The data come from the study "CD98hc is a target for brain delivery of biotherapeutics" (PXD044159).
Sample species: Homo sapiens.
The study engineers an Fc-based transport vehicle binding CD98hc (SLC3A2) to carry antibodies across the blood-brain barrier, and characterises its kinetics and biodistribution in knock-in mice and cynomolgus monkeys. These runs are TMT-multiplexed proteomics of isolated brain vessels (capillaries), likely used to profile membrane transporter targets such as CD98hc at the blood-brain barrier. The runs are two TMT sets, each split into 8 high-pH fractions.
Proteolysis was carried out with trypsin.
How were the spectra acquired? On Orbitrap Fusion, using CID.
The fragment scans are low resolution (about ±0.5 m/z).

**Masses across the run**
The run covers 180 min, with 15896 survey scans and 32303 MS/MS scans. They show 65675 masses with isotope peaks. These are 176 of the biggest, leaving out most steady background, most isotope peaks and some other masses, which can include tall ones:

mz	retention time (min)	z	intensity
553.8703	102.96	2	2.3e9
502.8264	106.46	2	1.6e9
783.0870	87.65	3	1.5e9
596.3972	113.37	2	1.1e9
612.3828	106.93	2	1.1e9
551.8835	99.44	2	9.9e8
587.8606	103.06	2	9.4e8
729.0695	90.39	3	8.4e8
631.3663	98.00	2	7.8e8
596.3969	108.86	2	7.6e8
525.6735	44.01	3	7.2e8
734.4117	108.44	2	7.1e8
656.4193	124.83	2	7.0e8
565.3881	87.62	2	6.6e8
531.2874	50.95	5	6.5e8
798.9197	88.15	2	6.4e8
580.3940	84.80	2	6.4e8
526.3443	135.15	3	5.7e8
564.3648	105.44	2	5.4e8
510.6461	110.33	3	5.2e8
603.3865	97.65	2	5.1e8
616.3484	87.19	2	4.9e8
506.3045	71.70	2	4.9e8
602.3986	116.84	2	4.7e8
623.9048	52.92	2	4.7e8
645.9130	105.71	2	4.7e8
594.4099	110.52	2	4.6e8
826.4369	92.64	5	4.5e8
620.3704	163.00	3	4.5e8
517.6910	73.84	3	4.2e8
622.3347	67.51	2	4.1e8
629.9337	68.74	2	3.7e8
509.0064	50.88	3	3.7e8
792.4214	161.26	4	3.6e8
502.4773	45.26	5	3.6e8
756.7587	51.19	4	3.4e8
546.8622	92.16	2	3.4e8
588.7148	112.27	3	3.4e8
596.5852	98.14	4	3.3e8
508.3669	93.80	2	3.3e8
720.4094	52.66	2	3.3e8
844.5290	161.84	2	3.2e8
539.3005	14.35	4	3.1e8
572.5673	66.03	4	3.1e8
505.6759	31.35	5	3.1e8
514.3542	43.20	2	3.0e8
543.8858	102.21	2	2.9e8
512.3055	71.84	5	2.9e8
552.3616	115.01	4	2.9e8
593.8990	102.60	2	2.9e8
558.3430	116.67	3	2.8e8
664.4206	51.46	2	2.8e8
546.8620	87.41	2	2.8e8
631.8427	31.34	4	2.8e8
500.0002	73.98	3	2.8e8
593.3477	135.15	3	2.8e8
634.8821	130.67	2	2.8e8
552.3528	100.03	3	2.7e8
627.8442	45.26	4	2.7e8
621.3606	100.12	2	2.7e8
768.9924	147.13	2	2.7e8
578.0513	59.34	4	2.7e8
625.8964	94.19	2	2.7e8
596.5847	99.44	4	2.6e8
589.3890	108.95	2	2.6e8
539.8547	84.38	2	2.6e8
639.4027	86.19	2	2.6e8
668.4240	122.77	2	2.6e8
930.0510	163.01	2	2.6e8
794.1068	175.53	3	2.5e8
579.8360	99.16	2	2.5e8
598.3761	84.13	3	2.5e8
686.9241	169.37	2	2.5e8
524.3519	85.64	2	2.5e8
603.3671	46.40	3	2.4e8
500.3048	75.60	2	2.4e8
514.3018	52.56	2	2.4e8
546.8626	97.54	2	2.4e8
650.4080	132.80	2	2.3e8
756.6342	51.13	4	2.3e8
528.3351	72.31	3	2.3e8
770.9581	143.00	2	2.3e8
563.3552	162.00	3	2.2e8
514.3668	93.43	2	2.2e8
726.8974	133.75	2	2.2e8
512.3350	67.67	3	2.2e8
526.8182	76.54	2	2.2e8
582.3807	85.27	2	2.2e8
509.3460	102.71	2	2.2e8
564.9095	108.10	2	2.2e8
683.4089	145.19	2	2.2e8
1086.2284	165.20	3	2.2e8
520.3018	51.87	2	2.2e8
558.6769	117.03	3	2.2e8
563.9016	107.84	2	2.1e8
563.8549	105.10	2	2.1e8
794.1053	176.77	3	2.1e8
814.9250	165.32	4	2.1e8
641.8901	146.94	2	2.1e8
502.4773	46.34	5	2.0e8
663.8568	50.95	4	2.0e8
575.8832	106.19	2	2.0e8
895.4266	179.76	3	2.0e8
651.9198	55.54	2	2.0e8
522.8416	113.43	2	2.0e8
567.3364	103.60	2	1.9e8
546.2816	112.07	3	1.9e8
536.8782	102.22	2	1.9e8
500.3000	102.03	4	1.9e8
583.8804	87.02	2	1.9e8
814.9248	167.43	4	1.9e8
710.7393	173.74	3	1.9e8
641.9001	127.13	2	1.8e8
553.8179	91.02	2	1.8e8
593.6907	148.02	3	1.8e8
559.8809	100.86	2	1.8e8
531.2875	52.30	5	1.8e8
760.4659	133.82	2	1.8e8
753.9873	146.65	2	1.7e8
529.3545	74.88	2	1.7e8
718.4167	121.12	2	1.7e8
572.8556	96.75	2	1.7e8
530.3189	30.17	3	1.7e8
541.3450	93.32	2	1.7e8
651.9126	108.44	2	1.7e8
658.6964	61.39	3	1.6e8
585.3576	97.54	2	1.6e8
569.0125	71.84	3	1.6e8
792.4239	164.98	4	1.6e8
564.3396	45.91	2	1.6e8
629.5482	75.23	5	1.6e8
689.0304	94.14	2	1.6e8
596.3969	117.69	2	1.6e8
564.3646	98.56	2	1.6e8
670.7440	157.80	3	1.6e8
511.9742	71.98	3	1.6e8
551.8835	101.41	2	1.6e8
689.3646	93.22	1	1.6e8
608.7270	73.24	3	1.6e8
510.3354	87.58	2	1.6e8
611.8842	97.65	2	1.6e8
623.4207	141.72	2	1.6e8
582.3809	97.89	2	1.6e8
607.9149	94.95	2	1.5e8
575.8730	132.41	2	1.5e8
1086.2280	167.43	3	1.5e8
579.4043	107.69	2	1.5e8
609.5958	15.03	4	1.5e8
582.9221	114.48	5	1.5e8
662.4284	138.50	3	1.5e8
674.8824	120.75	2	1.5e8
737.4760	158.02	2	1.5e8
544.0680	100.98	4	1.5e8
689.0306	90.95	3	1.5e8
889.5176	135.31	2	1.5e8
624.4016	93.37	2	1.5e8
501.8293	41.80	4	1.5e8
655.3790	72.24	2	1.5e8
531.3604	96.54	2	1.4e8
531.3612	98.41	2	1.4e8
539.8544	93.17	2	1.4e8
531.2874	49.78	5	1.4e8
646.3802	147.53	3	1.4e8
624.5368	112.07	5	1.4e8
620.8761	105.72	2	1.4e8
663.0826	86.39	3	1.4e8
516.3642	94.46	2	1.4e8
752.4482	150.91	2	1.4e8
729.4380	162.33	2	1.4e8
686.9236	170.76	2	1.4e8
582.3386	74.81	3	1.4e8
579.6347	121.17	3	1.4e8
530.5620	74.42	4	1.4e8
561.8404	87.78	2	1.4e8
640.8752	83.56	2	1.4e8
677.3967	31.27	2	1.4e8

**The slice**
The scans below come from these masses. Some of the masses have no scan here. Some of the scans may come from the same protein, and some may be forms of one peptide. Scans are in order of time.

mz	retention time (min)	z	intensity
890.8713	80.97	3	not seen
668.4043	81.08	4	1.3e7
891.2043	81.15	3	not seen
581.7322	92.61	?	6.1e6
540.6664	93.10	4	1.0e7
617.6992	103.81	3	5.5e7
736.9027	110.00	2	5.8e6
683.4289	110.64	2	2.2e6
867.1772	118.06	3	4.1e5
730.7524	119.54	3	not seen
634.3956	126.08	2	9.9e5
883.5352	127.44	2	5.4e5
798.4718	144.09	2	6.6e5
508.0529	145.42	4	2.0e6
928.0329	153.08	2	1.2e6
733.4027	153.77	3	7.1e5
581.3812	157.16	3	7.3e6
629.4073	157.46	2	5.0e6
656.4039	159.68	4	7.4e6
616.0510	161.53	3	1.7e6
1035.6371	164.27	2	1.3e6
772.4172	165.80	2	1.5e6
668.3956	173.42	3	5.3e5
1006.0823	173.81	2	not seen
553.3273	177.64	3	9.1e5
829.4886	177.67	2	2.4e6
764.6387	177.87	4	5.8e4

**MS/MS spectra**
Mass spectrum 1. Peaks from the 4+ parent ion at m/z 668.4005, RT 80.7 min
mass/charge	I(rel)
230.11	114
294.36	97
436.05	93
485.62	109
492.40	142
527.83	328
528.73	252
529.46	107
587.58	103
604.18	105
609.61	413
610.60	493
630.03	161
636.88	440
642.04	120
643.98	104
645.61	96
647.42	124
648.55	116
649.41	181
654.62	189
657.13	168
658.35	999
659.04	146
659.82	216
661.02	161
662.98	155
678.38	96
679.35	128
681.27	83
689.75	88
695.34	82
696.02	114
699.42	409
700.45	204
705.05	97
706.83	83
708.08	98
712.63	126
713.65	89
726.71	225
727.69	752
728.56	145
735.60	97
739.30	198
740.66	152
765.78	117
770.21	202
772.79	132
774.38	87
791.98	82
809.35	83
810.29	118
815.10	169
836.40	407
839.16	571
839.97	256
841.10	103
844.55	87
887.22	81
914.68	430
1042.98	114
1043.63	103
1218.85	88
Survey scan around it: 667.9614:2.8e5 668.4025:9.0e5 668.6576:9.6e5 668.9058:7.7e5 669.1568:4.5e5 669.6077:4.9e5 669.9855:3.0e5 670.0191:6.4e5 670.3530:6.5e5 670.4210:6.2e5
Fragment assignments: 699.42 y4+ | 610.60 y6++ +YK(+229.16) | 679.35 y7++ +H | 727.69 y8++ +P | 485.62 y8+++ | 809.35 y9++ +Y | 844.55 y10++ +A | 1042.98 y13++ +PWL | 587.58 b1+ +(+229.16)-K(+229.16) | 294.36 b1++ | 436.05 b3++ +PW | 492.40 b4++ +L | 527.83 b5++ +A | 609.61 b6++ +Y | 726.71 b8++ +PH | 658.35 b7++ or b10+++ | 700.45 y4+ isotope
Rank 1: (+229.16)-K(+229.16)PWLAYPHYK(+229.16)PPEK(+229.16)
ID confidence: probable, 90%
Competing matches: -

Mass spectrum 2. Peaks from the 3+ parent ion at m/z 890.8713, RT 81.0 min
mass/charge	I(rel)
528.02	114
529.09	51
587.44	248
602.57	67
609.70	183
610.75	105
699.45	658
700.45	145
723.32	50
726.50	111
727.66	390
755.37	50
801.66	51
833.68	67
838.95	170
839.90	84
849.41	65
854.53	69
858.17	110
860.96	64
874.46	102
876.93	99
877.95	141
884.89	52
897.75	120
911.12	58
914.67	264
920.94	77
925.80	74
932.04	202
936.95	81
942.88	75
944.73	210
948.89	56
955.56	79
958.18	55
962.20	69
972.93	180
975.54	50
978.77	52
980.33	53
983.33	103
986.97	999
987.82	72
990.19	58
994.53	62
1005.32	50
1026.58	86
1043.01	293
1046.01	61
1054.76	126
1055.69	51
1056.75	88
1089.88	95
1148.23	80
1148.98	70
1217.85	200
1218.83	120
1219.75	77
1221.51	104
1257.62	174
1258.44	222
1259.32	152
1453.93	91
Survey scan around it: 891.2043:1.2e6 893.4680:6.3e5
The same neutral mass as scan 1, in a different charge state and at about the same time. Shared peaks include that scan's b1+, b5++, b6++, b8++, y4+, y8++ and y13++.
Fragment assignments: 602.57 y3+ +PEK(+229.16) | 699.45 y4+ +P | 1056.75 y5+ +K(+229.16) | 1453.93 y8+ +PHY | 727.66 y8++ | 1043.01 y13++ | 587.44 b1+ +(+229.16)-K(+229.16) | 1054.76 b5+ | 528.02 b5++ | 1217.85 b6+ +Y | 609.70 b6++ | 726.50 b8++ +PH | 986.97 b10++ +YK(+229.16) | 1148.23 b13++ +PPE | 700.45 y4+ isotope | 1055.69 b5+ isotope | 1218.83 b6+ isotope
Rank 1: (+229.16)-K(+229.16)PWLAYPHYK(+229.16)PPEK(+229.16)
ID confidence: confident, 99%
Competing matches: -

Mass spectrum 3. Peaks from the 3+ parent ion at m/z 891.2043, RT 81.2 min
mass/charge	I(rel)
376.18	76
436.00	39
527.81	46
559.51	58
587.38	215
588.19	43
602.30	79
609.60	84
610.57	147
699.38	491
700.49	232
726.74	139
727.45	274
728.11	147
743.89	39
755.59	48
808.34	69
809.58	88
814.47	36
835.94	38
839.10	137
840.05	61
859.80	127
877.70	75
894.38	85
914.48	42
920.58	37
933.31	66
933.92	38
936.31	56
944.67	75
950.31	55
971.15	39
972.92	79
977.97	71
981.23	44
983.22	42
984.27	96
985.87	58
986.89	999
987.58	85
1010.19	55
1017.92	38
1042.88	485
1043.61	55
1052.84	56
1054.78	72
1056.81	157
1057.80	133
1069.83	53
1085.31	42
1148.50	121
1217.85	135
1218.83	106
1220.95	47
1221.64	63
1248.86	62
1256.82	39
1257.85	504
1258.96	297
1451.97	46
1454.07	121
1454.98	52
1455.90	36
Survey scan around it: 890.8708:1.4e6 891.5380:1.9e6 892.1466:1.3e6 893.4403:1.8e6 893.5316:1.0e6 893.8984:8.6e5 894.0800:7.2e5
Fragment assignments: 699.38 y4+ | 1056.81 y5+ +K(+229.16) | 610.57 y6++ +Y | 1454.07 y8+ +PH | 727.45 y8++ | 1042.88 y13++ | 587.38 b1+ +(+229.16)-K(+229.16) | 436.00 b3++ +PW | 1054.78 b5+ +LA | 1217.85 b6+ +Y | 609.60 b6++ | 1451.97 b8+ +PH | 726.74 b8++ | 808.34 b9++ +Y | 986.89 b10++ +K(+229.16) | 1148.50 b13++ +PPE | 559.51 a1+ | 588.19 b1+ isotope | 700.49 y4+ isotope | 1057.80 y5+ isotope | 1218.83 b6+ isotope | 1454.98 y8+ isotope
Rank 1: (+229.16)-K(+229.16)PWLAYPHYK(+229.16)PPEK(+229.16) selected as M+1
ID confidence: confident, 99%
Competing matches: -

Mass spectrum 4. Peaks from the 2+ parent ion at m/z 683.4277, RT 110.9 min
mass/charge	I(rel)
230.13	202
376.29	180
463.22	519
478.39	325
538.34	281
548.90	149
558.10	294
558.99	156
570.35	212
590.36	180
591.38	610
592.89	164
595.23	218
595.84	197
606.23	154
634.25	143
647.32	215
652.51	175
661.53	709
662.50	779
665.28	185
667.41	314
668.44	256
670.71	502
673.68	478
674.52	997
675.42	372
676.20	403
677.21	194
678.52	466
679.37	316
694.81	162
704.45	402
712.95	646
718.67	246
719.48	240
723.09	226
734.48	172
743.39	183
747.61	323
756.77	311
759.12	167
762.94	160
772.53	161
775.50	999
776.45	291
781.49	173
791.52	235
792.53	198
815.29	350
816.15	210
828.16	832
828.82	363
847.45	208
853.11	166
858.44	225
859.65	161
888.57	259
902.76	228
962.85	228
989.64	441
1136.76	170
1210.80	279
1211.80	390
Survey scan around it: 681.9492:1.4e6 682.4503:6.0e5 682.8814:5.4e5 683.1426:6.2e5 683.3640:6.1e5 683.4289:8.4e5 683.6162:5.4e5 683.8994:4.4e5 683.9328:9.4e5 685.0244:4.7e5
Fragment assignments: 376.29 y1+ +K(+229.16) | 704.45 y4+ +INT | 775.50 y5+ +A | 888.57 y6+ +I | 989.64 y7+ +T | 478.39 b2+ +(+229.16)-FT | 662.50 b4+ +IA | 591.38 y3+ or b3+ | 674.52 parent-H2O++ | 776.45 y5+ isotope
Rank 1: (+229.16)-FTIAINTK(+229.16)
ID confidence: confident, 99%
Competing matches: -

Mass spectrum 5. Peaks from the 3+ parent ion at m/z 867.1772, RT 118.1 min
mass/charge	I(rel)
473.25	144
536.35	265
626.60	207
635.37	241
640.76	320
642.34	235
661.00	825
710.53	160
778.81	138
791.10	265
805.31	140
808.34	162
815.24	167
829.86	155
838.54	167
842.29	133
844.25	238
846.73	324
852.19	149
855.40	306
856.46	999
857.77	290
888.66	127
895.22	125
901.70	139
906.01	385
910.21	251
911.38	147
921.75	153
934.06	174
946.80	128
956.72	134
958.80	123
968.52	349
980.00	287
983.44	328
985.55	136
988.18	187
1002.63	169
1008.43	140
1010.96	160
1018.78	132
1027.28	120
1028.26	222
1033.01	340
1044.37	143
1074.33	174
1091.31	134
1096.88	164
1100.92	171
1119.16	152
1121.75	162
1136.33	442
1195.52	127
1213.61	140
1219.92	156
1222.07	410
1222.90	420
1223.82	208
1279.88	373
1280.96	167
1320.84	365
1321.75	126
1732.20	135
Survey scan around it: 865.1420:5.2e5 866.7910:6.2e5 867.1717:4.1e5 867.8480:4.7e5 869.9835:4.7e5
Fragment assignments: 536.35 y2+ +C(+57.02)K(+229.16) | 635.37 y3+ +V | 956.72 y6+ +SPH | 1320.84 y10+ | 661.00 y10++ | 980.00 y16++ | 1044.37 y17++ +E | 1100.92 y18++ +L | 1136.33 y19++ +A | 642.34 b4+ | 968.52 b7+ +GLR | 1279.88 b10+ +PTI | 640.76 b10++ | 983.44 b17++ | 1033.01 b18++ +V | 1280.96 b10+ isotope | 1321.75 y10+ isotope
Rank 1: (+229.16)-VALEGLRPTIPPGISPHVC(+57.02)K(+229.16)
ID confidence: confident, 99%
Competing matches: -

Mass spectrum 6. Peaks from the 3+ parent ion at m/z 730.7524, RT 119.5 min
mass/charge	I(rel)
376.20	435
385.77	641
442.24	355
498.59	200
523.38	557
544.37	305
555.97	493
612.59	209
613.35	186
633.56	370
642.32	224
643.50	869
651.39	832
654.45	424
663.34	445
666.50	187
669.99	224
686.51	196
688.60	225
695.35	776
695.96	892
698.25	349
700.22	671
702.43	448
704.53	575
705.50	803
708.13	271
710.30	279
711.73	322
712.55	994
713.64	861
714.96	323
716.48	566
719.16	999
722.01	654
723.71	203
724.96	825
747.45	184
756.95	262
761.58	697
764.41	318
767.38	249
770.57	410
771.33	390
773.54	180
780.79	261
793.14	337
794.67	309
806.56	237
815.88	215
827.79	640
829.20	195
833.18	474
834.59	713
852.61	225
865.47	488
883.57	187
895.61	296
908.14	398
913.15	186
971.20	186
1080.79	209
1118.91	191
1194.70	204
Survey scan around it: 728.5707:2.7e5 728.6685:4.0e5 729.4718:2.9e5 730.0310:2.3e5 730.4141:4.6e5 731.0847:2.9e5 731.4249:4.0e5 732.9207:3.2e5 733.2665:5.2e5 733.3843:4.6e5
Fragment assignments: 376.20 y1+ +K(+229.16) | 523.38 y2+ +F | 651.39 y3+ +Q | 764.41 y4+ +I | 865.47 y5+ +T | 1080.79 y7+ +NT | 1194.70 y8+ +N | 654.45 y9++ +L | 385.77 b5++ | 883.57 b6+ +I | 442.24 b6++ | 498.59 b7++ +L | 555.97 b8++ +N | 663.34 b10++ +NT | 834.59 b13++ +TIQ | 908.14 b14++ +F | 747.45 y4-NH3+ | 770.57 b12++ or b5+ | 724.96 parent-H2O+++
Rank 1: (+229.16)-GQAFHILNNTTIQFK(+229.16)
ID confidence: confident, 99%
Competing matches: -

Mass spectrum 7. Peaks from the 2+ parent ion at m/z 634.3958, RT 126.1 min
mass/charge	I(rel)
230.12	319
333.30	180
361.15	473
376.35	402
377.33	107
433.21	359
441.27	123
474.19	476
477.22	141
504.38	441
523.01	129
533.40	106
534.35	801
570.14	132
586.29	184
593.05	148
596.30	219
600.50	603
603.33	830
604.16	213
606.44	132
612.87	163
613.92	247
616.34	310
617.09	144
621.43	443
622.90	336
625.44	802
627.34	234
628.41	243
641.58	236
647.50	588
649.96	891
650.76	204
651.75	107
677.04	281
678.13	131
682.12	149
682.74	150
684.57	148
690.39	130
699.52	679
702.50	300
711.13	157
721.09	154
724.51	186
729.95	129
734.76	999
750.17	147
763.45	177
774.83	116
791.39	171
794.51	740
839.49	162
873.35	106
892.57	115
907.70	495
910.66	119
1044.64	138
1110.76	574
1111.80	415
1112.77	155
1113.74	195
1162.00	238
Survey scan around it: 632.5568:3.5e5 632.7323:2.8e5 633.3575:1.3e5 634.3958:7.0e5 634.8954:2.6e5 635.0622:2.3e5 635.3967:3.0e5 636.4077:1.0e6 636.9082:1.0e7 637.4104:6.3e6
Fragment assignments: 376.35 y1+ +K(+229.16) | 477.22 y2+ +T | 534.35 y3+ +G | 647.50 y4+ +L | 794.51 y5+ +F | 907.70 y6+ +L | 361.15 b1+ +(+229.16)-M | 474.19 b2+ +L | 621.43 b3+ +F | 791.39 b5+ +LG | 892.57 b6+ +T | 603.33 b3-H2O+ | 333.30 a1+ | 625.44 parent-H2O++ | 377.33 y1+ isotope | 604.16 b3-H2O+ isotope
Rank 1: (+229.16)-MLFLGTK(+229.16)
ID confidence: confident, 99%
Competing matches: -

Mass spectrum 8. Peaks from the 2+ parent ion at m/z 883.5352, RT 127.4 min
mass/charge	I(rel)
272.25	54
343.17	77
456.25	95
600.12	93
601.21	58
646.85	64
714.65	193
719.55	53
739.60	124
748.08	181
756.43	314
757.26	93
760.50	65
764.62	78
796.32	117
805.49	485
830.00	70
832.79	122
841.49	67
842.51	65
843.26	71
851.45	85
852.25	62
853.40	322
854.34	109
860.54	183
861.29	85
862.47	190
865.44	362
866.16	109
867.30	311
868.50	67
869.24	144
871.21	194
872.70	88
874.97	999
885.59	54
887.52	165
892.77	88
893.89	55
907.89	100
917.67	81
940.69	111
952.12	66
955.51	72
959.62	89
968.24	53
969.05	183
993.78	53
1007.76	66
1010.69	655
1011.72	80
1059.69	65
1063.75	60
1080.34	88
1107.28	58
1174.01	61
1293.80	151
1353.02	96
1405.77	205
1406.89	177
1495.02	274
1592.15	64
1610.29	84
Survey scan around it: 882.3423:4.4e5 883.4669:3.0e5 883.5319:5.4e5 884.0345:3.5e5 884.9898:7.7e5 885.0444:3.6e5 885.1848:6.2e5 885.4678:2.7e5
Fragment assignments: 272.25 y2+ +PR | 1010.69 y9+ | 343.17 b1+ +(+229.16)-I | 456.25 b2+ +L | 600.12 b4+ +SG | 756.43 b5+ +R | 853.40 b6+ +P | 1063.75 b8+ +PL | 1495.02 b12+ | 748.08 b12++ | 1592.15 b13+ +P | 1293.80 y12-NH3+ | 646.85 y12-H2O++ | 1405.77 y13-H2O+ | 739.60 b5-NH3+ | 874.97 parent-H2O++ | 757.26 b5+ isotope | 854.34 b6+ isotope | 1011.72 y9+ isotope | 1406.89 y13-H2O+ isotope
Rank 1: (+229.16)-ILSGRPPLGFLNPR
ID confidence: confident, 99%
Competing matches: -

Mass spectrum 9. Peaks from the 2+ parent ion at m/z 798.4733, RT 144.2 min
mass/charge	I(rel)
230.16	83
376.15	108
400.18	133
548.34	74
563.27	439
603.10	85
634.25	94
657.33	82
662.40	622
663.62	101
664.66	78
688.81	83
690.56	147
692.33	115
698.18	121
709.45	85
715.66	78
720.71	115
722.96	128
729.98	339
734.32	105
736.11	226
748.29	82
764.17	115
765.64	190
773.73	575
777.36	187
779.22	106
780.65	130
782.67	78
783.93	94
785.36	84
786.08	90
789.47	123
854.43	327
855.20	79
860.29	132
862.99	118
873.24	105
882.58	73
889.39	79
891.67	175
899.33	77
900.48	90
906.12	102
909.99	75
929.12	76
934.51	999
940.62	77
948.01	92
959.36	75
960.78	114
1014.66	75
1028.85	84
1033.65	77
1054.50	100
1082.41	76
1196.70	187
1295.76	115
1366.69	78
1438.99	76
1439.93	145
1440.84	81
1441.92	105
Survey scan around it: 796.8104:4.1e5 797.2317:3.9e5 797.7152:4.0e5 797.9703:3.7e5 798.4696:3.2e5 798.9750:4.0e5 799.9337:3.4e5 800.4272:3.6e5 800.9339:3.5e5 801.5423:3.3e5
Fragment assignments: 376.15 y1+ +K(+229.16) | 690.56 y3+ +WQ | 934.51 y5+ +PF | 1033.65 y6+ +V | 1196.70 y7+ +Y | 1295.76 y8+ +V | 400.18 b2+ +(+229.16)-AV | 563.27 b3+ +Y | 662.40 b4+ +V | 789.47 parent-H2O++
Rank 1: (+229.16)-AVYVPFWQK(+229.16)
ID confidence: confident, 99%
Competing matches: -

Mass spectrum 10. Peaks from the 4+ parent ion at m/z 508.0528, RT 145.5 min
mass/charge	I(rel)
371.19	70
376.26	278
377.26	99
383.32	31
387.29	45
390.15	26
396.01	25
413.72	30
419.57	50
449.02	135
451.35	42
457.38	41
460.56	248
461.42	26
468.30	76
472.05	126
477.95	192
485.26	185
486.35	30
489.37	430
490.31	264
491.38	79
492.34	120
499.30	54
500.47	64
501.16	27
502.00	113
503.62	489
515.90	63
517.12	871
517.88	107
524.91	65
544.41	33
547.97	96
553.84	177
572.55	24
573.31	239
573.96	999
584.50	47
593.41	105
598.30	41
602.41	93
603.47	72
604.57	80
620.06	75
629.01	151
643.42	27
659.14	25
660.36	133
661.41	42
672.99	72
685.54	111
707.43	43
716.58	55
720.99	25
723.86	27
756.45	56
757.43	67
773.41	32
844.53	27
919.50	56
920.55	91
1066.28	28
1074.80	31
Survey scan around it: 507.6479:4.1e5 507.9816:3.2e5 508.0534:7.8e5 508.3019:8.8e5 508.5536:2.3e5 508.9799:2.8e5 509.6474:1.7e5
Fragment assignments: 371.19 y3+ +PVR | 485.26 y4+ +N | 598.30 y5+ +L | 524.91 y9++ | 593.41 y10++ +H | 629.01 y11++ +A | 720.99 y13++ +AI | 492.34 b2+ +(+229.16)-YV | 660.36 b4+ +PA | 773.41 b5+ +I | 844.53 b6+ +A | 547.97 b8++ +HL | 604.57 b9++ +I | 672.99 b10++ +H | 449.02 b10+++ | 716.58 b11++ +S | 553.84 b13+++ +LN | 685.54 y6+ or y12++ | 503.62 parent-H2O++++ | 486.35 y4+ isotope | 661.41 b4+ isotope
Rank 1: (+229.16)-YVPAIAHLIHSLNPVR
ID confidence: confident, 99%
Competing matches: -

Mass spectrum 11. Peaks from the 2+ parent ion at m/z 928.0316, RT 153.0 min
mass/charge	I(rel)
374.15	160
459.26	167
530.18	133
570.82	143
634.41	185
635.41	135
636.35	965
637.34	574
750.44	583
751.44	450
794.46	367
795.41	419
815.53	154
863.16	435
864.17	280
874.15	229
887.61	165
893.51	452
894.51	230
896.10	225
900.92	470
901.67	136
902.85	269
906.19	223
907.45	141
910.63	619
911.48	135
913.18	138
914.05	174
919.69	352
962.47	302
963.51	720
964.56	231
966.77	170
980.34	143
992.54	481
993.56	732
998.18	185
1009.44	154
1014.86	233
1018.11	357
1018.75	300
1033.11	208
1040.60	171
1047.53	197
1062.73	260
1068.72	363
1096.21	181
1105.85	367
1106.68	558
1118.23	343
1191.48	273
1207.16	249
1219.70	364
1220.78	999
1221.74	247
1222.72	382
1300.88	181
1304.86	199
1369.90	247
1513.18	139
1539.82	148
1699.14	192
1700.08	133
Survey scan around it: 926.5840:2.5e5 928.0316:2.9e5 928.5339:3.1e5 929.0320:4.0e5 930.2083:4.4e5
Fragment assignments: no ion series assigned
Rank 1: no reliable match

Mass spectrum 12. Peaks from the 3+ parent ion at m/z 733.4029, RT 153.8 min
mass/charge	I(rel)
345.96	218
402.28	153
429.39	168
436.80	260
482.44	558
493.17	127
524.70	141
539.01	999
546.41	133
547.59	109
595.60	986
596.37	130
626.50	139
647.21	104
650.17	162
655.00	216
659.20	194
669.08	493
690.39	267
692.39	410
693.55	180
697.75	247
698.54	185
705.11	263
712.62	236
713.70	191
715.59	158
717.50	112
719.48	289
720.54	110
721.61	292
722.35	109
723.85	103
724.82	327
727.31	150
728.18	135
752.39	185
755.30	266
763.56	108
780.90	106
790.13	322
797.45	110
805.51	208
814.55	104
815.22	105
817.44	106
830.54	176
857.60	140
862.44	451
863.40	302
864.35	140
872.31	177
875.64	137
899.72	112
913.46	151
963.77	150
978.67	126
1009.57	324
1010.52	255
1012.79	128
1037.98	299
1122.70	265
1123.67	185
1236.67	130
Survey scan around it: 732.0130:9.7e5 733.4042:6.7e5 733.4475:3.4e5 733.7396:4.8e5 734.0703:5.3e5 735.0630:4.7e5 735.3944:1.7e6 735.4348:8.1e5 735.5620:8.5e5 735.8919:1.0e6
Fragment assignments: 402.28 y3+ +QVR | 805.51 y7+ | 862.44 y8+ +G | 1009.57 y9+ +F | 1122.70 y10+ +L | 872.31 y15++ | 482.44 b6++ | 539.01 b7++ +I | 595.60 b8++ +L | 669.08 b9++ +F | 697.75 b10++ +G | 1012.79 b16++ | 345.96 b4++ or y6++ | 690.39 y6+ or b4+ | 755.30 b11++ or y13++ | 863.40 y8+ isotope | 1010.52 y9+ isotope | 1123.67 y10+ isotope
Rank 1: (+229.16)-LIPHLC(+57.02)ILFGDSNSQVR
ID confidence: confident, 99%
Competing matches: -

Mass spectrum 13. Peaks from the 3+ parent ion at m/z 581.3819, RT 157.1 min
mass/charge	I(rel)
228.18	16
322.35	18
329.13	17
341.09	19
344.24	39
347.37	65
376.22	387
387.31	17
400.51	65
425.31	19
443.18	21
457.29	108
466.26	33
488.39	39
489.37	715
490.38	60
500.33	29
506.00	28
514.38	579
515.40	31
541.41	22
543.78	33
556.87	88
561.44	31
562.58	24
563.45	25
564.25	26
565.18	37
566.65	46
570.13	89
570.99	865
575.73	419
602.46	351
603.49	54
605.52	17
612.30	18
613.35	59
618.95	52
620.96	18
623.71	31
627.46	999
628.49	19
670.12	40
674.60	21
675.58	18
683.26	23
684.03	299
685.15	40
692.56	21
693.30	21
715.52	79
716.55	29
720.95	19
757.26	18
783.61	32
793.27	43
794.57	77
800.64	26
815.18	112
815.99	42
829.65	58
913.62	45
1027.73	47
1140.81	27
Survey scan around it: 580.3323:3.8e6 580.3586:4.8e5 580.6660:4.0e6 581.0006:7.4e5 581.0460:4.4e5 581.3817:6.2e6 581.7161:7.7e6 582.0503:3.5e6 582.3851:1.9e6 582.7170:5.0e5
Fragment assignments: 376.22 y1+ +K(+229.16) | 489.37 y2+ +L | 602.46 y3+ +L | 715.52 y4+ +L | 829.65 y5+ +N | 344.24 b4++ | 800.64 b5+ +I | 913.62 b6+ +L | 1027.73 b7+ +N | 514.38 b7++ | 1140.81 b8+ +L | 570.99 b8++ | 627.46 b9++ +L | 684.03 b10++ +L | 541.41 b3-NH3+ | 457.29 b2+ or b6++ | 575.73 parent-H2O+++ | 490.38 y2+ isotope | 603.49 y3+ isotope | 716.55 y4+ isotope
Rank 1: (+229.16)-RATEILNLLLK(+229.16)
ID confidence: confident, 99%
Competing matches: -

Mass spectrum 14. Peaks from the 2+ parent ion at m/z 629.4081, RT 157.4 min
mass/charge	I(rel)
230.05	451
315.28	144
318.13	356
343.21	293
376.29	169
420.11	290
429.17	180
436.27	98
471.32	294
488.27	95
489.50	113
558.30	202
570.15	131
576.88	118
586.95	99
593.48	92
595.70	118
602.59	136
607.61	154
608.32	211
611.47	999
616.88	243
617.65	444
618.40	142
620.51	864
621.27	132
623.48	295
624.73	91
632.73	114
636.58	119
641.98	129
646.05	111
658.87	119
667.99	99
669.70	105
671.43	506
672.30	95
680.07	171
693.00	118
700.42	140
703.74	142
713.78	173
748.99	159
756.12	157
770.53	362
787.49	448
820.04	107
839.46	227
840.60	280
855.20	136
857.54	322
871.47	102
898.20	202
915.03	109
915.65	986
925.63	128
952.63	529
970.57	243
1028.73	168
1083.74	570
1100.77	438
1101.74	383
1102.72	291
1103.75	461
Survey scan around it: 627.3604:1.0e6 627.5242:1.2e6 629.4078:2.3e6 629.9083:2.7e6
Fragment assignments: 488.27 y4+ | 700.42 y6+ +LV | 787.49 y7+ +S | 915.65 y8+ +Q | 343.21 b1+ +(+229.16)-I | 471.32 b2+ +Q | 558.30 b3+ +S | 671.43 b4+ +L | 770.53 b5+ +V | 857.54 b6+ +S | 970.57 b7+ +I | 1083.74 b8+ +L | 839.46 b6-H2O+ | 840.60 b6-NH3+ | 952.63 b7-H2O+ | 315.28 a1+ | 620.51 parent-H2O++ | 672.30 b4+ isotope
Rank 1: (+229.16)-IQSLVSILR
ID confidence: confident, 99%
Competing matches: -

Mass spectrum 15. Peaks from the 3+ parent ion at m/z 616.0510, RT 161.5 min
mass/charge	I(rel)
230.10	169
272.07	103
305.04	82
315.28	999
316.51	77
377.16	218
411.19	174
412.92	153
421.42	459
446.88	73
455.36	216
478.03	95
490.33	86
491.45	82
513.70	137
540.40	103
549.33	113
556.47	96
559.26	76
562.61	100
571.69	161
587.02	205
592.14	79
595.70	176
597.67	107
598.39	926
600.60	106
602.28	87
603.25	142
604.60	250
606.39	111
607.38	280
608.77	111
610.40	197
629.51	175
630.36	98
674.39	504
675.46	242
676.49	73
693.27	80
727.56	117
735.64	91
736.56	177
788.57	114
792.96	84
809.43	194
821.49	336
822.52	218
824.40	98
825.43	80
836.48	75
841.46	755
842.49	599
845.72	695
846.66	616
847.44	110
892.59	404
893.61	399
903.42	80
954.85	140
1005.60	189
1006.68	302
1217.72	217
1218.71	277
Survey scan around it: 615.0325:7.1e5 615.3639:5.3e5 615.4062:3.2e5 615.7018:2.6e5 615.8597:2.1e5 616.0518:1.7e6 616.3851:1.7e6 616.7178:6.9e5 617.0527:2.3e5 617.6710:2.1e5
Fragment assignments: 272.07 y2+ +PR | 629.51 y3+ +K(+229.16) | 315.28 y3++ | 841.46 y5+ +PD | 421.42 y5++ | 478.03 y6++ +I | 587.02 y8++ +FA | 735.64 y11++ +ILA | 377.16 b1+ +(+229.16)-F | 490.33 b2+ +I | 603.25 b3+ +L | 674.39 b4+ +A | 821.49 b5+ +F | 892.59 b6+ +A | 446.88 b6++ | 1005.60 b7+ +I | 1217.72 b9+ +PD | 836.48 b11++ +K(+229.16)P | 675.46 b4+ isotope | 822.52 b5+ isotope
Rank 1: (+229.16)-FILAFAIPDK(+229.16)PR
ID confidence: confident, 99%
Competing matches: -

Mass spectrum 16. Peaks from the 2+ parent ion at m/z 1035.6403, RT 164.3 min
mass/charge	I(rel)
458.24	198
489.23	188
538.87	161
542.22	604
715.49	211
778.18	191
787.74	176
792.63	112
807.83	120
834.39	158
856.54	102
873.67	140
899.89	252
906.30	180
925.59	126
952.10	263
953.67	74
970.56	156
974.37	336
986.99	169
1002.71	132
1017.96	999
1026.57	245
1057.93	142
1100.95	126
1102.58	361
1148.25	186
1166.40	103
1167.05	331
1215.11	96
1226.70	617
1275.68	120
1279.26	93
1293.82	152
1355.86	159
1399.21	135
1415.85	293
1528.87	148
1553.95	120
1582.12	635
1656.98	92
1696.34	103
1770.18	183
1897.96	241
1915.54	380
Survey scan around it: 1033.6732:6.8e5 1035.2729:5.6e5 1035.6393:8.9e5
Fragment assignments: 489.23 y2+ +LK(+229.16) | 715.49 y4+ +LL | 1100.95 y8+ | 1415.85 y11+ +NSN | 1528.87 y12+ +L | 1656.98 y13+ +Q | 1770.18 y14+ +I | 542.22 b3+ +(+229.16)-AIQ | 856.54 b6+ +LNS | 970.56 b7+ +N | 1355.86 b11+ | 1582.12 b13+ +LL | 953.67 b7-NH3+ | 1553.95 a13+ | 1026.57 parent-H2O++
Rank 1: (+229.16)-AIQLNSNSVQALLLK(+229.16)
ID confidence: confident, 99%
Competing matches: -

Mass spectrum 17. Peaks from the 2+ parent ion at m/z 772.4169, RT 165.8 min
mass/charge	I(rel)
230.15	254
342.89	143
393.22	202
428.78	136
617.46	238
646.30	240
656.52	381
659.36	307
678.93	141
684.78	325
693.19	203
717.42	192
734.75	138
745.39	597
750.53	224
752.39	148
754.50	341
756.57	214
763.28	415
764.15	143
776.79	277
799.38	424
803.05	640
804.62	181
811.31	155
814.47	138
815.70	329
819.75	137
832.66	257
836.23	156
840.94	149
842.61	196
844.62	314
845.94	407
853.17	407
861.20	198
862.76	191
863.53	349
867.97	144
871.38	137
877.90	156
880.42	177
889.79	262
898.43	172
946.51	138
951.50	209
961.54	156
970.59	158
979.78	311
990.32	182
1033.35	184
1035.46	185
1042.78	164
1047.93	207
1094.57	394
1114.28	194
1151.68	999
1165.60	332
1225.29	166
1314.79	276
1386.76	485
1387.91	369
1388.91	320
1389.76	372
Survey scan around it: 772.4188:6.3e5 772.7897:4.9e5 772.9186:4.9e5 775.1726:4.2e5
Fragment assignments: 799.38 y6+ | 898.43 y7+ +V | 1094.57 y9+ +PV | 1151.68 y10+ +G | 393.22 b1+ +(+229.16)-Y | 646.30 b4+ +GPV | 745.39 b5+ +V | 1165.60 b8+ +SFW | 880.42 y7-H2O+ | 814.47 b6-H2O+ | 961.54 b7-H2O+ | 717.42 a5+ | 951.50 a7+ | 763.28 parent-H2O++
Rank 1: (+229.16)-YGPVVSFWFGR
ID confidence: confident, 99%
Competing matches: -

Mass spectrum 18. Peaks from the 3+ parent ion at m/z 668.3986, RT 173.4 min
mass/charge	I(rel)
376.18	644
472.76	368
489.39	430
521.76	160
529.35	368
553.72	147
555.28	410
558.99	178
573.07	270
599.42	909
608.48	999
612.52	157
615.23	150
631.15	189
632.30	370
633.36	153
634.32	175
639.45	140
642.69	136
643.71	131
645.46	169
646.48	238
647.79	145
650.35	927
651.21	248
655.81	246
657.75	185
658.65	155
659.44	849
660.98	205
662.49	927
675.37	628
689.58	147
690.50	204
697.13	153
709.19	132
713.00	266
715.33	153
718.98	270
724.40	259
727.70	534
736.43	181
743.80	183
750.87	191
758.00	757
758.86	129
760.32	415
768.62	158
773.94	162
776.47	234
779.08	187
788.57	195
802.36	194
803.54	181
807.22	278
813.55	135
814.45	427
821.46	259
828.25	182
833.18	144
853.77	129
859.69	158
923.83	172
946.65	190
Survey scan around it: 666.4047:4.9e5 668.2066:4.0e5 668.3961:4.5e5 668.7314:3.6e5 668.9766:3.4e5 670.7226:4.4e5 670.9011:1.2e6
Fragment assignments: 376.18 y1+ +K(+229.16) | 489.39 y2+ +L | 675.37 y3+ +W | 788.57 y4+ +L | 859.69 y5+ +A | 946.65 y6+ +S | 472.76 b6++ | 529.35 b7++ +L | 573.07 b8++ +S | 608.48 b9++ +A | 758.00 b11++ +LW | 814.45 b12++ +L | 662.49 parent-H2O+++
Rank 1: (+229.16)-ESTFLHLSALWLK(+229.16)
ID confidence: confident, 99%
Competing matches: -

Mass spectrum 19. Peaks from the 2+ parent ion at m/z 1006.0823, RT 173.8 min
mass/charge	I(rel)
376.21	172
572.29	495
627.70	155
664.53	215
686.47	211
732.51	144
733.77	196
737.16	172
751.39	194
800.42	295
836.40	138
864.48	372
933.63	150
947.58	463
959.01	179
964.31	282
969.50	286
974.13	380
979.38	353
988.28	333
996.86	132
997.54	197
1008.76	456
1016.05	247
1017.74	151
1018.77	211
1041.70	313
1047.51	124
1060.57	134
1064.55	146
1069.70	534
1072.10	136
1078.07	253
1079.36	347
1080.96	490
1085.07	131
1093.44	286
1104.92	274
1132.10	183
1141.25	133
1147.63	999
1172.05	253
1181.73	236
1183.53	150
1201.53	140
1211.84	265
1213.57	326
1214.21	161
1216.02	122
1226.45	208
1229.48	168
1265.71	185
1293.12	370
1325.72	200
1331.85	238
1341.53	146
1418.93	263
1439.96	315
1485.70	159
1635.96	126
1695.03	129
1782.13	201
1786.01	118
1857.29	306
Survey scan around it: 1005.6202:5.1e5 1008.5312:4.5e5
Fragment assignments: 376.21 y1+ +K(+229.16) | 572.29 y3+ +PV | 686.47 y4+ +N | 800.42 y5+ +N | 947.58 y6+ +F | 1060.57 y7+ +L | 1147.63 y8+ +S | 1331.85 y10+ +AI | 1418.93 y11+ +S | 1695.03 y13+ +LY | 751.39 b5+ | 864.48 b6+ +I | 1064.55 b8+ +SL | 1211.84 b9+ +F | 1325.72 b10+ +N | 1439.96 b11+ +N | 1635.96 b13+ +PV | 933.63 b7-H2O+ | 836.40 a6+
Rank 1: (+229.16)-SLYSAISLFNNPVK(+229.16)
ID confidence: confident, 99%
Competing matches: -

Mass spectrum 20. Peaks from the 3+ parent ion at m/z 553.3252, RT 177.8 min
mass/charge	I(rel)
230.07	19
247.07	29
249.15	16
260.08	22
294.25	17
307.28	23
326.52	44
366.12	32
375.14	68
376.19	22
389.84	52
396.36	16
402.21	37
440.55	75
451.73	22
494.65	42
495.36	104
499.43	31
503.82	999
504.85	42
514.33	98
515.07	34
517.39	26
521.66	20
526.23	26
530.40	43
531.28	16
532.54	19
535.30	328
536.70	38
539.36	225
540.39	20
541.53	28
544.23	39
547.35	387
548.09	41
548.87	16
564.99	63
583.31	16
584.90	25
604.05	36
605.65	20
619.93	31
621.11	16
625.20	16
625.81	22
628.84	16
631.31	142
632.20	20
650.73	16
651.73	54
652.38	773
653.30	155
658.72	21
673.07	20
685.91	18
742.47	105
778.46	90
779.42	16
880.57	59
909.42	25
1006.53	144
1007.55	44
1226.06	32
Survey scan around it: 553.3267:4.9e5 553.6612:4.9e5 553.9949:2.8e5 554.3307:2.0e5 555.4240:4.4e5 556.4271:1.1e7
Fragment assignments: 402.21 y3+ +NIR | 530.40 y4+ +Q | 631.31 y5+ +T | 778.46 y6+ +F | 389.84 y6++ | 909.42 y7+ +M | 1006.53 y8+ +P | 503.82 y8++ | 539.36 b3+ +(+229.16)-VPI | 652.38 b4+ +I | 880.57 b6+ +PM | 514.33 b7++ +F | 564.99 b8++ +T | 742.47 b11++ +QNI | 619.93 b9-H2O++ | 547.35 parent-H2O+++ | 531.28 y4+ isotope | 540.39 b3+ isotope | 632.20 y5+ isotope | 653.30 b4+ isotope | 779.42 y6+ isotope | 1007.55 y8+ isotope
Rank 1: (+229.16)-VPIIPMFTQNIR
ID confidence: confident, 99%
Competing matches: -

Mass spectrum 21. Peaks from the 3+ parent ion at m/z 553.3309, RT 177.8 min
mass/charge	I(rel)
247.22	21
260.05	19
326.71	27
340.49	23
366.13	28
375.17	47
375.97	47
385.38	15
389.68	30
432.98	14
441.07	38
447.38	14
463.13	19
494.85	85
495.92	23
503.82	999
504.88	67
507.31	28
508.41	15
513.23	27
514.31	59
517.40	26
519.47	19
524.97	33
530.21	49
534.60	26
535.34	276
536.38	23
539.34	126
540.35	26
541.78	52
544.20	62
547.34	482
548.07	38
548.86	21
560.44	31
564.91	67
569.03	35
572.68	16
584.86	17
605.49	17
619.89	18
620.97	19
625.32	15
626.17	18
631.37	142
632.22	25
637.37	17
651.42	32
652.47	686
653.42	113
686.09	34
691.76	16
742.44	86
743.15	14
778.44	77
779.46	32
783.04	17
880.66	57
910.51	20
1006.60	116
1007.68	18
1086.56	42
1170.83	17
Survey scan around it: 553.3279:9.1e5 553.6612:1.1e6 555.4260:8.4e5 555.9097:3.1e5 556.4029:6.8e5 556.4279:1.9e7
The same precursor as scan 20 and at about the same time. The peaks in common include scan 20's b8++, b11++, y4+, y5+, y6+, y6++, y8+ and y8++.
Fragment assignments: 530.21 y4+ | 631.37 y5+ +T | 778.44 y6+ +F | 389.68 y6++ | 1006.60 y8+ +PM | 503.82 y8++ | 560.44 y9++ +I | 539.34 b3+ +(+229.16)-VPI | 652.47 b4+ +I | 880.66 b6+ +PM | 441.07 b6++ | 514.31 b7++ +F | 564.91 b8++ +T | 686.09 b10++ +QN | 742.44 b11++ +I | 513.23 y4-NH3+ | 494.85 y8-H2O++ | 547.34 parent-H2O+++ | 540.35 b3+ isotope | 632.22 y5+ isotope | 653.42 b4+ isotope | 779.46 y6+ isotope | 1007.68 y8+ isotope
Rank 1: (+229.16)-VPIIPMFTQNIR
ID confidence: probable, 90%
Competing matches: -

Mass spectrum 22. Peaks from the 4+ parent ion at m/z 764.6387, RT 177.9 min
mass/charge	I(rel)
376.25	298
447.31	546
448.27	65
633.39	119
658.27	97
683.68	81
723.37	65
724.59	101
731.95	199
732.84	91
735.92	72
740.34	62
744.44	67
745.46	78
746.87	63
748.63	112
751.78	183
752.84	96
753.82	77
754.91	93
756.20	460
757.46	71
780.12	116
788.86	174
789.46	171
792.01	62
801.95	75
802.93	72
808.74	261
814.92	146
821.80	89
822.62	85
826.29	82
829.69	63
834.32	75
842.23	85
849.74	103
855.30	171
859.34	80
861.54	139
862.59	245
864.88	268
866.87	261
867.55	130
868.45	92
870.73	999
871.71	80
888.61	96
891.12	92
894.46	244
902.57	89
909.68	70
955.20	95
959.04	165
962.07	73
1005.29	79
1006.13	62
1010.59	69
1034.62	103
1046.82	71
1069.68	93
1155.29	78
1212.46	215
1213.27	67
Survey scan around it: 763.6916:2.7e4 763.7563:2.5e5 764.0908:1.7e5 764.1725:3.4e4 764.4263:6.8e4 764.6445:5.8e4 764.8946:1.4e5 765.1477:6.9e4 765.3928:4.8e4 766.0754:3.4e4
Fragment assignments: 376.25 y1+ +K(+229.16) | 447.31 y2+ +A | 633.39 y3+ +W | 861.54 y5+ +NN | 740.34 y12++ | 870.73 y14++ +FI | 834.32 b8+ | 788.86 b14++ | 862.59 b15++ +F | 891.12 b16++ +G | 955.20 b17++ +Q | 1155.29 b22++ | 1212.46 b23++ +N | 723.37 b13-H2O++ | 780.12 b14-H2O++ | 1069.68 b20++ or b10-H2O+ | 448.27 y2+ isotope
Rank 1: SGPFGQLFRPDNFIFGQTGAGNNWAK(+229.16)
ID confidence: confident, 99%
Competing matches: -

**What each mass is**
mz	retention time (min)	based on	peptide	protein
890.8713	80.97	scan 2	(+229.16)-K(+229.16)PWLAYPHYK(+229.16)PPEK(+229.16)	PCYOX1
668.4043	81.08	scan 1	(+229.16)-K(+229.16)PWLAYPHYK(+229.16)PPEK(+229.16)	PCYOX1
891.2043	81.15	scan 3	(+229.16)-K(+229.16)PWLAYPHYK(+229.16)PPEK(+229.16) selected as M+1	PCYOX1
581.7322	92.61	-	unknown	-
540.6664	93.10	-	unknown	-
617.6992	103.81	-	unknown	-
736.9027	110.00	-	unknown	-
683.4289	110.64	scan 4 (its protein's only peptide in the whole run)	(+229.16)-FTIAINTK(+229.16)	ALOX5 (rests on one peptide)
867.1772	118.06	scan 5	(+229.16)-VALEGLRPTIPPGISPHVC(+57.02)K(+229.16)	ILK
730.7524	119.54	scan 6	(+229.16)-GQAFHILNNTTIQFK(+229.16)	VPS13D
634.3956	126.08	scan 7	(+229.16)-MLFLGTK(+229.16)	IDE
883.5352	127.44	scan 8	(+229.16)-ILSGRPPLGFLNPR	TPP1
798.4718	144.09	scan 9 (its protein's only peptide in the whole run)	(+229.16)-AVYVPFWQK(+229.16)	TTF1 (rests on one peptide)
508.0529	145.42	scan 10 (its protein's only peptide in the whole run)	(+229.16)-YVPAIAHLIHSLNPVR	CPVL (rests on one peptide)
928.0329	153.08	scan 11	unknown	-
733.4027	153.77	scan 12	(+229.16)-LIPHLC(+57.02)ILFGDSNSQVR	CLASP2
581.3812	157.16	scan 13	(+229.16)-RATEILNLLLK(+229.16)	KIF5C
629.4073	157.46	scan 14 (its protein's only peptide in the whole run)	(+229.16)-IQSLVSILR	CLCN6 (rests on one peptide)
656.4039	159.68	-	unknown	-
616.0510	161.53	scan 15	(+229.16)-FILAFAIPDK(+229.16)PR	ANO10
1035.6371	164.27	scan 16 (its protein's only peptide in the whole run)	(+229.16)-AIQLNSNSVQALLLK(+229.16)	ANAPC7 (rests on one peptide)
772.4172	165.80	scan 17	(+229.16)-YGPVVSFWFGR	CYP20A1
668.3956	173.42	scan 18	(+229.16)-ESTFLHLSALWLK(+229.16)	LTN1
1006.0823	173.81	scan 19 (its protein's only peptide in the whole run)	(+229.16)-SLYSAISLFNNPVK(+229.16)	ASPN (rests on one peptide)
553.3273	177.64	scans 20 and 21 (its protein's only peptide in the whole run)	(+229.16)-VPIIPMFTQNIR	TMEM68 (rests on one peptide)
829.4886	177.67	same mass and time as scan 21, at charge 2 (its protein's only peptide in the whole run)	(+229.16)-VPIIPMFTQNIR	TMEM68 (rests on one peptide)
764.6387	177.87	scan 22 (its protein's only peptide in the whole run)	SGPFGQLFRPDNFIFGQTGAGNNWAK(+229.16)	TUBB6 (rests on one peptide)